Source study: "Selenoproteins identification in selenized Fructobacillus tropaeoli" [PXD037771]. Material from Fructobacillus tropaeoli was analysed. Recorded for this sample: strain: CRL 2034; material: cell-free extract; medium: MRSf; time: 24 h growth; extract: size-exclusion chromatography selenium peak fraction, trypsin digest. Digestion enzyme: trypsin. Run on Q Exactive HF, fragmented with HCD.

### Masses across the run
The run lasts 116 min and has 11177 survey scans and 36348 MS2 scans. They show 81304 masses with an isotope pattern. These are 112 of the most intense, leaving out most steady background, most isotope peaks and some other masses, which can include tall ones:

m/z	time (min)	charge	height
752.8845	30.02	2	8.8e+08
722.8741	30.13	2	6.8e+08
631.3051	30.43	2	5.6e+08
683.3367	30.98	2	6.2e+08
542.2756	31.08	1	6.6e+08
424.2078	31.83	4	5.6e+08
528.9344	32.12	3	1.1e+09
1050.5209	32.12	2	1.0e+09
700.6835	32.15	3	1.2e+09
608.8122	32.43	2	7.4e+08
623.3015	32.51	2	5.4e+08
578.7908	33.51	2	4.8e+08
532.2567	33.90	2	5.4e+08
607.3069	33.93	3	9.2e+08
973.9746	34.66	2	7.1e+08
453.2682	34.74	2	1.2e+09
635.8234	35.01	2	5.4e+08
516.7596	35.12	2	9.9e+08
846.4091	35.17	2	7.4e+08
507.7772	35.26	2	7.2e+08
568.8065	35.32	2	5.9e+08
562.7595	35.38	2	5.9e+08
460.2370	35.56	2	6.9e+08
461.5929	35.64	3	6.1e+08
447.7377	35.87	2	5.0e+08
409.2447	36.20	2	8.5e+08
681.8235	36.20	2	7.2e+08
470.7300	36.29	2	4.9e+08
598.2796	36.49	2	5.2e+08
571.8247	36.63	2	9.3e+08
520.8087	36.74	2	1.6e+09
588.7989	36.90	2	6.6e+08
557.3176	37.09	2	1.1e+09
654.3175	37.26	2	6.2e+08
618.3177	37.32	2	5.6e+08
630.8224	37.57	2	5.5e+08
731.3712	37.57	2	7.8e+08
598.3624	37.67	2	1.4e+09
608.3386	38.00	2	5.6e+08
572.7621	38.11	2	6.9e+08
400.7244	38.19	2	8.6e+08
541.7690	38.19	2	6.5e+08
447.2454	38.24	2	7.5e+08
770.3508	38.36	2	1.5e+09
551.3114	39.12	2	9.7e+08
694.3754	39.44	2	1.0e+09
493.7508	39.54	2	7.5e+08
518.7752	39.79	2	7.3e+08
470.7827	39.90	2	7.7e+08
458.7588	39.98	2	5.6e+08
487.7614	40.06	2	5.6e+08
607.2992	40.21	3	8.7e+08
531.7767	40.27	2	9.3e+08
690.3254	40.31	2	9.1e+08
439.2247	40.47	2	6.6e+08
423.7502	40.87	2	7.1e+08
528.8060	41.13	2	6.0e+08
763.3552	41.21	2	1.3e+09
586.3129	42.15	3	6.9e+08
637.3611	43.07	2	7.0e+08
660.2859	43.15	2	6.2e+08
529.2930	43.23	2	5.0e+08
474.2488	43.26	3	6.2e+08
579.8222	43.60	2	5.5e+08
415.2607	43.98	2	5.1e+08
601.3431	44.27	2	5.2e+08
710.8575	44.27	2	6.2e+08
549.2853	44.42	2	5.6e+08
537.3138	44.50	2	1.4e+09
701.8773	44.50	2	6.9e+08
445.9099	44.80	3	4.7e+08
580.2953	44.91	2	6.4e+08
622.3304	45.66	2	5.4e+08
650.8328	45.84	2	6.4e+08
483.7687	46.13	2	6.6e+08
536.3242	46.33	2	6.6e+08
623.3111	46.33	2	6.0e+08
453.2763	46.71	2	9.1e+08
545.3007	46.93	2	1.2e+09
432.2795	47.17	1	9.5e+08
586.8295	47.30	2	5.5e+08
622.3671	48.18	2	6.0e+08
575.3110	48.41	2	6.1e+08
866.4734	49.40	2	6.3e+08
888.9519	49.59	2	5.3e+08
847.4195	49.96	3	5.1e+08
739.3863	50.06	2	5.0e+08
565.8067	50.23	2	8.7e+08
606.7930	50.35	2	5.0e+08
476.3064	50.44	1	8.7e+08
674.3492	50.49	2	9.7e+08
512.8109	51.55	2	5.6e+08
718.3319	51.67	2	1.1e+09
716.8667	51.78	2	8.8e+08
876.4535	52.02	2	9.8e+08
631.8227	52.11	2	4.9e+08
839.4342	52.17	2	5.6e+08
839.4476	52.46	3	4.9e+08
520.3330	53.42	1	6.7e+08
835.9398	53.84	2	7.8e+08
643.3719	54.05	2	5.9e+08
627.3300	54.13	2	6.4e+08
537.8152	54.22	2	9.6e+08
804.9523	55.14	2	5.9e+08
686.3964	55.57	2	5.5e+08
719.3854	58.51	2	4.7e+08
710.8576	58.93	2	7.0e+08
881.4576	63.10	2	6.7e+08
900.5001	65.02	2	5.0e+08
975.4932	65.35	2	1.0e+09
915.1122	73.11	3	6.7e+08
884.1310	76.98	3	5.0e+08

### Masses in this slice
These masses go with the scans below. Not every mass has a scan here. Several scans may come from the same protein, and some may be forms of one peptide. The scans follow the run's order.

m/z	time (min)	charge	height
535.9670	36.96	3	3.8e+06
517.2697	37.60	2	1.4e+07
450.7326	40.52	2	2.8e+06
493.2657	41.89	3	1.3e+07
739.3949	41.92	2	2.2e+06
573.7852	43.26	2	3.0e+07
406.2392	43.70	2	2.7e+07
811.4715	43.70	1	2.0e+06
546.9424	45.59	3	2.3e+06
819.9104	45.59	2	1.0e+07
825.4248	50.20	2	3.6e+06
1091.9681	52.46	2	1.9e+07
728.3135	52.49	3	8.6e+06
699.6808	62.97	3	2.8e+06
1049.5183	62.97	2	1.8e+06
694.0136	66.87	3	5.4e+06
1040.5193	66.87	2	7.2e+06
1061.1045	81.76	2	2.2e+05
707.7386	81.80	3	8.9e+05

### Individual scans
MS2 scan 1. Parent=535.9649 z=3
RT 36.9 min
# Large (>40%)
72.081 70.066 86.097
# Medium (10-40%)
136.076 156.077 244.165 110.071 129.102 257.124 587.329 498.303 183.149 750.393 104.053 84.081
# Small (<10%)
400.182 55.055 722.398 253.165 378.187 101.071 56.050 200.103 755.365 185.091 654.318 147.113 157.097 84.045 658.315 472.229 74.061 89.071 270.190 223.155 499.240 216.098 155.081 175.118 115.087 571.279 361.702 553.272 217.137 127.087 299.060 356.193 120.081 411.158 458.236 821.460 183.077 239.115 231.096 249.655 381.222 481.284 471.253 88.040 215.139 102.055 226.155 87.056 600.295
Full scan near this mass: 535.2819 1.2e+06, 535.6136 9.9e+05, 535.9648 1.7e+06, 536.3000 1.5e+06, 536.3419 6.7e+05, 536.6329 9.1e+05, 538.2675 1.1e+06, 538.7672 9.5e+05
Rank 1: KAGIQPIMITGDHPK (fairly high)
From: P-type Ca(2+) transporter (pacL, A0A3F3H4F5)
Peak identities:
imm. P	70.07
y1++	74.06
imm. Q-NH3	84.05
imm. K-NH3	84.08
imm. L/I	86.10
imm. D	88.04
imm. Q	101.07
imm. M	104.05
imm. H	110.07
b3-H2O++	120.08
y1-H2O	129.10
y1	147.11
y2-H2O	226.16
y2	244.17
b5++	249.66
y3	381.22
b5	498.30
y5	553.27
y6	654.32

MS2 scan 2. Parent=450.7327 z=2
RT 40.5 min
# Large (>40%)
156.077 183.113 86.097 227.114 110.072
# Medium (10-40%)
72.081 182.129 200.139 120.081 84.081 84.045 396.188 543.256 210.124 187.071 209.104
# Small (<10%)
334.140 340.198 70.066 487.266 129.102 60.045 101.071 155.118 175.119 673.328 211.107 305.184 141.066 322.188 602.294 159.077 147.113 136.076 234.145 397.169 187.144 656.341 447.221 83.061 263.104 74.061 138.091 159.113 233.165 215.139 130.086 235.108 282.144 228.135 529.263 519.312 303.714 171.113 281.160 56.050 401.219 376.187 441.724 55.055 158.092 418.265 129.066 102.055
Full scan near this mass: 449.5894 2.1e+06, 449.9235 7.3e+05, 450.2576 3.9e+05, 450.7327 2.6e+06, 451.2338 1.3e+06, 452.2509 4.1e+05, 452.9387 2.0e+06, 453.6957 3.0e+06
Rank 1: unassigned

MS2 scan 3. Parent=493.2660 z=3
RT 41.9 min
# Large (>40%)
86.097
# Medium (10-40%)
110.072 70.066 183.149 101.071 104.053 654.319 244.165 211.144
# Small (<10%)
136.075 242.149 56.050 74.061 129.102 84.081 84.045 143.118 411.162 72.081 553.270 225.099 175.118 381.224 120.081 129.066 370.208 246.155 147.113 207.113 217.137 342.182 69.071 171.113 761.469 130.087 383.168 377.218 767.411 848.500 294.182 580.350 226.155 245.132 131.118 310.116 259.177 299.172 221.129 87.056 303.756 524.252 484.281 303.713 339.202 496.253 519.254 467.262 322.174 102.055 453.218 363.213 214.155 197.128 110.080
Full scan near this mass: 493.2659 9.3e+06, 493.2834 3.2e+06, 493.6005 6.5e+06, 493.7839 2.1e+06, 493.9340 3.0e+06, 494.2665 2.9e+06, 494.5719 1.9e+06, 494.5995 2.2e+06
Relative to scan 1, this peptide measures about 128.10 Da lighter. The peaks in common include scan 1's y1, y1++, y2, y3, y5 and y6. Shifted by that mass: that scan's b5 to 370.21 (b4 here).
Rank 1: AGIQPIMITGDHPK (high)
From: P-type Ca(2+) transporter (pacL, A0A3F3H4F5)
Peak identities:
imm. P	70.07
y1++	74.06
imm. Q-NH3	84.05
imm. K-NH3	84.08
imm. L/I	86.10
a2	101.07
imm. M	104.05
imm. H	110.07
b2	129.07
y1-H2O	129.10
y1-NH3	130.09
int GI-CO	143.12
y1	147.11
int GI	171.11
int PI-CO	183.15
int PI	211.14
a3	214.16
int IM-CO	217.14
y2-H2O	226.16
b3	242.15
y2	244.17
int IM	245.13
int GIQ	299.17
int GDH	310.12
int IQP	339.20
y3-H2O	363.21
b4	370.21
y3	381.22
int TGDH	411.16
b5	467.26
y4	496.25
y5	553.27
b6	580.35
y6	654.32
y7	767.41

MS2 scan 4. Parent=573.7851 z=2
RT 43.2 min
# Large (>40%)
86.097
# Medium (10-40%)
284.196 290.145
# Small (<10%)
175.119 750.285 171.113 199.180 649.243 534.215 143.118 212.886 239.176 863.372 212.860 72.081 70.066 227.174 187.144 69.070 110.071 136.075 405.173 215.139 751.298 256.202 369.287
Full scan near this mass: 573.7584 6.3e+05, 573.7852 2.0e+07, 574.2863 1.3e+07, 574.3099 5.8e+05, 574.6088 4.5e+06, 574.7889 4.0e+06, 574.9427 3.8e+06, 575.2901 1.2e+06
Rank 1: LGILTDEDDR (high)
From: P-type Ca(2+) transporter (pacL, A0A3F3H4F5)
Peak identities:
imm. L/I	86.10
a2	143.12
b2	171.11
y1	175.12
int LT-CO	187.14
int IL-CO	199.18
int LT	215.14
int IL	227.17
a3	256.20
b3	284.20
y2	290.15
y3	405.17
y4	534.22
y5	649.24
y6	750.29
y7	863.37

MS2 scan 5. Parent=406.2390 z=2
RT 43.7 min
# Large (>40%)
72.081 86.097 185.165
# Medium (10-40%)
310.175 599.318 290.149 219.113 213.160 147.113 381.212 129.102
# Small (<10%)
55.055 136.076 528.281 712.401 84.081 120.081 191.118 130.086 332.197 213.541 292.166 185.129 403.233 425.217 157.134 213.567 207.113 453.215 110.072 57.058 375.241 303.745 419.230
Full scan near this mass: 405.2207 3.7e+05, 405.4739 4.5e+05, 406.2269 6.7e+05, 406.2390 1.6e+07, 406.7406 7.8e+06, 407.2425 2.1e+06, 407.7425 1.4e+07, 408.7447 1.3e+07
Rank 1: VLAFAYK (high)
From: P-type Ca(2+) transporter (pacL, A0A3F3H4F5)
Peak identities:
imm. V	72.08
imm. K-NH3	84.08
imm. L/I	86.10
imm. F	120.08
y1-H2O	129.10
y1-NH3	130.09
imm. Y	136.08
y1	147.11
int LA-CO	157.13
int LA	185.13
a2	185.17
int AF-CO	191.12
b2	213.16
int AF	219.11
int AFA	290.15
y2-H2O	292.17
y2	310.18
int LAF	332.20
y3	381.21
int LAFA	403.23
int AFAY	453.22
y4	528.28
y5	599.32
y6	712.40

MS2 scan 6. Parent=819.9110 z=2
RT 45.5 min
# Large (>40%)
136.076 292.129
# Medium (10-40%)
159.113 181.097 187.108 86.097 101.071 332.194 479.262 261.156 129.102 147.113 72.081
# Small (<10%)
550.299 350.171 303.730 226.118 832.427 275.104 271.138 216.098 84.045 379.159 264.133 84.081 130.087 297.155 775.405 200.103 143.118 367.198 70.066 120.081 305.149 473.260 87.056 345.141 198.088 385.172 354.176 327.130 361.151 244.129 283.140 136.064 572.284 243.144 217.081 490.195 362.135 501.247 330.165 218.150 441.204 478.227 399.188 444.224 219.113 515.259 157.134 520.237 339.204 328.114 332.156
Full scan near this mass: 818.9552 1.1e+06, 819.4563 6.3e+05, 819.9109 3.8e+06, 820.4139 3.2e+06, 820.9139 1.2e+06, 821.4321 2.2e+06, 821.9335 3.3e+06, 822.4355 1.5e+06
Rank 1: SVYQSELGPQAFANK (high)
From: P-type Ca(2+) transporter (pacL, A0A3F3H4F5)
Peak identities:
imm. P	70.07
imm. V	72.08
imm. E-H2O	84.05
imm. K-NH3	84.08
imm. L/I	86.10
imm. N	87.06
imm. Q	101.07
imm. F	120.08
y1-H2O	129.10
y1-NH3	130.09
imm. Y	136.08
y1	147.11
a2	159.11
b2	187.11
int QS-H2O	198.09
int QA	200.10
int QS	216.10
int SE	217.08
int AF	219.11
int PQ	226.12
y2-H2O	243.14
y2-NH3	244.13
y2	261.16
int YQ-CO	264.13
int GPQ	283.14
int YQ	292.13
int PQA	297.16
int QSE-H2O	327.13
int SEL	330.17
y3	332.19
int QSE	345.14
b3	350.17
int GPQA	354.18
int YQS-H2O	361.15
int YQS	379.16
int PQAF	444.22
y9++	473.26
b4	478.23
y4	479.26
int PQAFA	515.26
y5	550.30
y7	775.41
y8	832.43

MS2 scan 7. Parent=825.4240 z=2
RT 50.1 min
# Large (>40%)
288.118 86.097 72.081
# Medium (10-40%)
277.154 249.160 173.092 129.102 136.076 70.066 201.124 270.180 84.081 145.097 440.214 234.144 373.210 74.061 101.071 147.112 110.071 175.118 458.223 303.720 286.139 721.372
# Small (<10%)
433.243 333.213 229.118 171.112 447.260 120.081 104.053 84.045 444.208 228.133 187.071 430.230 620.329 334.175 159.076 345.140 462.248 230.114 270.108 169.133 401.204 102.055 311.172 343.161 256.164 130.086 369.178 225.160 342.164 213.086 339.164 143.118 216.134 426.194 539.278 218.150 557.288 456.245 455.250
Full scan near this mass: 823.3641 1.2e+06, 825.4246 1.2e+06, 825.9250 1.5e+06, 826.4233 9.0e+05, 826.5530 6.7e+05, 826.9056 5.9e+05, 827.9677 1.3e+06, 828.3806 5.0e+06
Rank 1: TADIGVAMGITGTEVSK (high)
From: P-type Ca(2+) transporter (pacL, A0A3F3H4F5)
Peak identities:
imm. V	72.08
a1	74.06
imm. E-H2O	84.05
imm. K-NH3	84.08
imm. L/I	86.10
imm. E	102.06
imm. M	104.05
y1-H2O	129.10
y1-NH3	130.09
int IG-CO	143.12
a2	145.10
y1	147.11
int TG	159.08
int IG	171.11
b2	173.09
int AD	187.07
int DI-CO	201.12
y2-H2O	216.13
int GVA	228.13
int DI	229.12
y2	234.14
b3-H2O	270.11
int IGV	270.18
int DIG	286.14
b3	288.12
y3	333.21
a4	373.21
b4	401.20
a5	430.23
b5-H2O	440.21
b5	458.22
b6-H2O	539.28
b6	557.29
y6	620.33
y7	721.37

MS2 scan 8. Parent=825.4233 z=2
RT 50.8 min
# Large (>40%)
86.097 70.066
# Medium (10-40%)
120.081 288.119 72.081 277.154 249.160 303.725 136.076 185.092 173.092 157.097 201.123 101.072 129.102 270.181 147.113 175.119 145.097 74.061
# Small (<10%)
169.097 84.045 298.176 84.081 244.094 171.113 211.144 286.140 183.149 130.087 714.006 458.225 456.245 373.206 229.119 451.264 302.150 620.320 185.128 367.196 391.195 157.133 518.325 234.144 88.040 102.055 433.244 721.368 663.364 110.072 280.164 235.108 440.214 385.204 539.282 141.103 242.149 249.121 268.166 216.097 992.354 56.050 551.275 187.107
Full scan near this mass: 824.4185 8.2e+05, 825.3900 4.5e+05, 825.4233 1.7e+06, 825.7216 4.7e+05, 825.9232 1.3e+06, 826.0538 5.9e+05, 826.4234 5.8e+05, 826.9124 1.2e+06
Same precursor as scan 7. The peaks in common include scan 7's b2, b3, b5, y1, y2, y6 and y7.
Rank 1: TADIGVAMGITGTEVSK (fairly high)
From: P-type Ca(2+) transporter (pacL, A0A3F3H4F5)
Peak identities:
imm. V	72.08
a1	74.06
imm. E-H2O	84.05
imm. K-NH3	84.08
imm. L/I	86.10
imm. D	88.04
imm. E	102.06
y1-H2O	129.10
y1-NH3	130.09
a2	145.10
y1	147.11
b2	173.09
y2	234.14
int IGV	270.18
int DIG	286.14
b3	288.12
int VAM	302.15
int ITGT	373.21
b5-H2O	440.21
b5	458.23
b6-H2O	539.28
y6	620.32
y7	721.37

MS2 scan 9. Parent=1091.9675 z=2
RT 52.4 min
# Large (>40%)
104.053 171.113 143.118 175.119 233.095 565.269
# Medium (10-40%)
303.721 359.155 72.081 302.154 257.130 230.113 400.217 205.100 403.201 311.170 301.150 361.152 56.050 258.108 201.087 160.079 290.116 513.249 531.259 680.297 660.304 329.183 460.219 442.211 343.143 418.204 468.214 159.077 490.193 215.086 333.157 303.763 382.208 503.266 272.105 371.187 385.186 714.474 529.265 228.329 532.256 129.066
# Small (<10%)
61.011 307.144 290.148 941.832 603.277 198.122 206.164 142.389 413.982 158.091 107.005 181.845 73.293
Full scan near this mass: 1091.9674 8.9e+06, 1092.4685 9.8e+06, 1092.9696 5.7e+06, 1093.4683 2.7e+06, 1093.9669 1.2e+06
Rank 1: AVMTGAELDEMPEEDFQDR (high)
From: P-type Ca(2+) transporter (pacL, A0A3F3H4F5)
Peak identities:
imm. V	72.08
imm. M	104.05
int GA	129.07
a2	143.12
y1-NH3	158.09
int TG	159.08
b2	171.11
y1	175.12
int AE	201.09
int MT-CO	205.10
int MT-H2O	215.09
int TGA	230.11
int MT	233.10
int GAE	258.11
int MTG-H2O	272.11
int MTG	290.12
y2	290.15
b3	302.15
int TGAE	359.16
int MTGA	361.15
b4-H2O	385.19
b4	403.20
y3	418.20
b5-H2O	442.21
b5	460.22
a6	503.27
b6-H2O	513.25
b6	531.26
y4	565.27
b7	660.30
y5	680.30

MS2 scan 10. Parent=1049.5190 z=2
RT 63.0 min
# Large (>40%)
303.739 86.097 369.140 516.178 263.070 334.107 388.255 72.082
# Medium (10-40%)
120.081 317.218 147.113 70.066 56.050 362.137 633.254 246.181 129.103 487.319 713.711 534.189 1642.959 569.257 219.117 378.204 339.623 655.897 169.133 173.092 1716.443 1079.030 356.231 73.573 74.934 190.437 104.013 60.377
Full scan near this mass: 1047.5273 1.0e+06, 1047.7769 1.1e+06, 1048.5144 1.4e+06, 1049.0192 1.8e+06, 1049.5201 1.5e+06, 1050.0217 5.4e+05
Rank 1: EAADM(ox)VLADDNFSTIVAAVK isolated at M+2 (fairly high)
From: P-type Ca(2+) transporter (pacL, A0A3F3H4F5)
Peak identities:
imm. V	72.08
imm. L/I	86.10
imm. F	120.08
y1-H2O	129.10
y1	147.11
a2	173.09
y2	246.18
int DM(ox)	263.07
y3	317.22
int ADM(ox)	334.11
int DM(ox)V	362.14
b4-H2O	369.14
y4	388.26
y5	487.32
b5-H2O	516.18
b5	534.19
b6-CH4SO	569.26
b6	633.25

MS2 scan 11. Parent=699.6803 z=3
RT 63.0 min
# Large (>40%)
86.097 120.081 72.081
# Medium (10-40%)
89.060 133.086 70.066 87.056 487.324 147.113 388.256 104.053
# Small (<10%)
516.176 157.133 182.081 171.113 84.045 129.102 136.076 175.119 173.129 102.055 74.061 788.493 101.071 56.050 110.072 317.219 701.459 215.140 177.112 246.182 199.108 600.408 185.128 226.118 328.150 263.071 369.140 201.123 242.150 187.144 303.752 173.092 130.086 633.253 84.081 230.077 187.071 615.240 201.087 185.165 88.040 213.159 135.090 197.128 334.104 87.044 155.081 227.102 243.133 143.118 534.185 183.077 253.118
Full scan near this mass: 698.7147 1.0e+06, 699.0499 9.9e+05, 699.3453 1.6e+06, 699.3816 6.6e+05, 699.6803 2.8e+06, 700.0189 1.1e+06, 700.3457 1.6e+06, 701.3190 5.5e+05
Rank 1: EAADM(ox)VLADDNFSTIVAAVK isolated at M+1 (high)
From: P-type Ca(2+) transporter (pacL, A0A3F3H4F5)
Peak identities:
imm. V	72.08
y1++	74.06
imm. E-H2O	84.05
imm. K-NH3	84.08
imm. L/I	86.10
imm. N	87.06
imm. D	88.04
a1	102.06
imm. M	104.05
imm. F	120.08
y1-H2O	129.10
y1-NH3	130.09
int VA-CO	143.12
y1	147.11
int LA-CO	157.13
int VA	171.11
a2	173.09
b2-H2O	183.08
int LA	185.13
int VL-CO	185.17
int AD	187.07
int TI-CO	187.14
int TI-H2O	197.13
b2	201.09
int VL	213.16
int TI	215.14
int DN	230.08
int VAA	242.15
y2	246.18
int DM(ox)	263.07
y3	317.22
b4-H2O	369.14
y4	388.26
y5	487.32
b5-H2O	516.18
b5	534.19
y6	600.41
b6-H2O	615.24
b6	633.25
y7	701.46
y8	788.49

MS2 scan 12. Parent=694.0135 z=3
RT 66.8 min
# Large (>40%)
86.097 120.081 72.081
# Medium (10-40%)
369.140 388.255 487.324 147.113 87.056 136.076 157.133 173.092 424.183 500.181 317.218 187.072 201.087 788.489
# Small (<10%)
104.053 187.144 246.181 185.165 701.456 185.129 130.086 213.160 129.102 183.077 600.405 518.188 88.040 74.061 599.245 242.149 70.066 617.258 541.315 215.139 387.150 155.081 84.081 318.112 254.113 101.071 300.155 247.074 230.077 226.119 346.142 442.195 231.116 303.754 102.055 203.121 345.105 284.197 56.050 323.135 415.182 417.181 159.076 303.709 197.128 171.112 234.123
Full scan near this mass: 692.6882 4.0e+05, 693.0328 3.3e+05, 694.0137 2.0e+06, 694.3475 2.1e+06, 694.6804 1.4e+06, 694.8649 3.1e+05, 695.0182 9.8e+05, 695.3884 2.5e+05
Rank 1: EAADMVLADDNFSTIVAAVK (high)
From: P-type Ca(2+) transporter (pacL, A0A3F3H4F5)
Peak identities:
imm. V	72.08
y1++	74.06
imm. K-NH3	84.08
imm. L/I	86.10
imm. N	87.06
imm. D	88.04
a1	102.06
imm. M	104.05
imm. F	120.08
y1-H2O	129.10
y1-NH3	130.09
y1	147.11
int LA-CO	157.13
int AD-CO	159.08
int VA	171.11
a2	173.09
b2-H2O	183.08
int LA	185.13
int VL-CO	185.17
int AD	187.07
int TI-CO	187.14
int TI-H2O	197.13
b2	201.09
int MV-CO	203.12
int VL	213.16
int TI	215.14
int DN	230.08
int MV	231.12
int VAA	242.15
y2	246.18
int DM	247.07
b3-H2O	254.11
int VLA	284.20
int LAD	300.16
y3	317.22
int ADM	318.11
int DDN	345.11
int DMV	346.14
b4-H2O	369.14
b4	387.15
y4	388.26
int LADD	415.18
int ADMV	417.18
y5	487.32
b5-H2O	500.18
b5	518.19
b6-H2O	599.25
y6	600.41
b6	617.26
y7	701.46
y8	788.49

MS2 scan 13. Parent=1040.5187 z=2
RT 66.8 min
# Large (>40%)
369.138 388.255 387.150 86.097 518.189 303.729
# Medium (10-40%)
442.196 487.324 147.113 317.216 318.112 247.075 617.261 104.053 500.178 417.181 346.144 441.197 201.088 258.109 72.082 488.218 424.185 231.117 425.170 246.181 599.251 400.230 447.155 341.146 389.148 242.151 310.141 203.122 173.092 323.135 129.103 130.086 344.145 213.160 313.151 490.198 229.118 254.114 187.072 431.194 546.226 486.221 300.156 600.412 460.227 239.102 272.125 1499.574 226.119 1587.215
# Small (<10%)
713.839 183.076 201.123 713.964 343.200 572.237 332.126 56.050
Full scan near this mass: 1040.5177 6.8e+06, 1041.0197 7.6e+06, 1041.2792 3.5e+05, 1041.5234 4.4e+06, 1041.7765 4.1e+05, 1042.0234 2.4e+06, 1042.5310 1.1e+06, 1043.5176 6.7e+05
Same neutral mass as scan 12, in a different charge state and at about the same time. Recurring here: scan 12's b5, b6, y1, y2, y3, y4, y5 and y6.
Rank 1: EAADMVLADDNFSTIVAAVK (high)
From: P-type Ca(2+) transporter (pacL, A0A3F3H4F5)
Peak identities:
imm. V	72.08
imm. L/I	86.10
imm. M	104.05
y1-H2O	129.10
y1-NH3	130.09
y1	147.11
a2	173.09
b2-H2O	183.08
int AD	187.07
b2	201.09
int MV-CO	203.12
int VL	213.16
int MV	231.12
int VAA	242.15
y2	246.18
int DM	247.08
b3-H2O	254.11
int AAD	258.11
b3	272.13
int LAD	300.16
y3	317.22
int ADM	318.11
int DMV	346.14
b4-H2O	369.14
b4	387.15
y4	388.26
int AADM	389.15
int ADMV	417.18
y5	487.32
a5	490.20
b5-H2O	500.18
b5	518.19
b6-H2O	599.25
y6	600.41
b6	617.26

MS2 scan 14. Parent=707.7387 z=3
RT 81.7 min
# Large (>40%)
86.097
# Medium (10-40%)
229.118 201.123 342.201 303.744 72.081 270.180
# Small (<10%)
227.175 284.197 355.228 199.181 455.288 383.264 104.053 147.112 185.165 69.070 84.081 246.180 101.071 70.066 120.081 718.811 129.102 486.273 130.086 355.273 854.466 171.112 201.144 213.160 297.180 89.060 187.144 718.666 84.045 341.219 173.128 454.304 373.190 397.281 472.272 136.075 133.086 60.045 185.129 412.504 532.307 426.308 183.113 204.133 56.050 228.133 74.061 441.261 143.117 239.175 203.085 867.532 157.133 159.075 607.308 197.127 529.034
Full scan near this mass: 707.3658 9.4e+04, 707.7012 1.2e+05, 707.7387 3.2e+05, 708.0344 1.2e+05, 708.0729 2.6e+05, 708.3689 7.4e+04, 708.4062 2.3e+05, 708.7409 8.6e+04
Rank 1: DLILVGLIAMIDPERPEVK (fairly high)
From: P-type Ca(2+) transporter (pacL, A0A3F3H4F5)
Peak identities:
imm. P	70.07
imm. V	72.08
y1++	74.06
imm. E-H2O	84.05
imm. K-NH3	84.08
imm. L/I	86.10
imm. M	104.05
y1-H2O	129.10
y1-NH3	130.09
int GL-CO	143.12
y1	147.11
int IA-CO	157.13
int GL	171.11
int IA	185.13
int LV-CO	185.17
int LI-CO	199.18
a2	201.12
int AM	203.09
int LV	213.16
int LI	227.18
y4-NH3++	228.13
b2	229.12
y2	246.18
int LVG	270.18
int GLI	284.20
b3	342.20
int ILVG	383.26
b4	455.29
y4	472.27
y10++	607.31
y7	854.47

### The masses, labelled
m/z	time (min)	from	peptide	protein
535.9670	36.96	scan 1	KAGIQPIMITGDHPK	pacL
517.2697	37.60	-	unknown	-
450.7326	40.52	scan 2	unknown	-
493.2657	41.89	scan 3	AGIQPIMITGDHPK	pacL
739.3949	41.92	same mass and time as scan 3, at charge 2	AGIQPIMITGDHPK	pacL
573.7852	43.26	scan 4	LGILTDEDDR	pacL
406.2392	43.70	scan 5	VLAFAYK	pacL
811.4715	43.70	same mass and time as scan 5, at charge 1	VLAFAYK	pacL
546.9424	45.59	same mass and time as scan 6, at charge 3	SVYQSELGPQAFANK	pacL
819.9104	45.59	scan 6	SVYQSELGPQAFANK	pacL
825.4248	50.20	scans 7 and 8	TADIGVAMGITGTEVSK	pacL
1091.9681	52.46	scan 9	AVMTGAELDEMPEEDFQDR	pacL
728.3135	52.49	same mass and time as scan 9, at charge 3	AVMTGAELDEMPEEDFQDR	pacL
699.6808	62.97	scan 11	EAADM(ox)VLADDNFSTIVAAVK isolated at M+1	pacL
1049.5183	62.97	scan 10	EAADM(ox)VLADDNFSTIVAAVK isolated at M+2	pacL
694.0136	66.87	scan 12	EAADMVLADDNFSTIVAAVK	pacL
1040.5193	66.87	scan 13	EAADMVLADDNFSTIVAAVK	pacL
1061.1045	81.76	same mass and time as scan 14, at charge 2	DLILVGLIAMIDPERPEVK	pacL
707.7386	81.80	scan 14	DLILVGLIAMIDPERPEVK	pacL

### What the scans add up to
- Scans 1, 3, 4, 5, 6, 7, 8, 9, 10, 11, 12, 13 and 14: 9 peptides of P-type Ca(2+) transporter (pacL, A0A3F3H4F5). These scans cover residues 489-495, 512-530, 538-552, 561-570, 573-591, 635-671 and 814-828 of its 892 residues.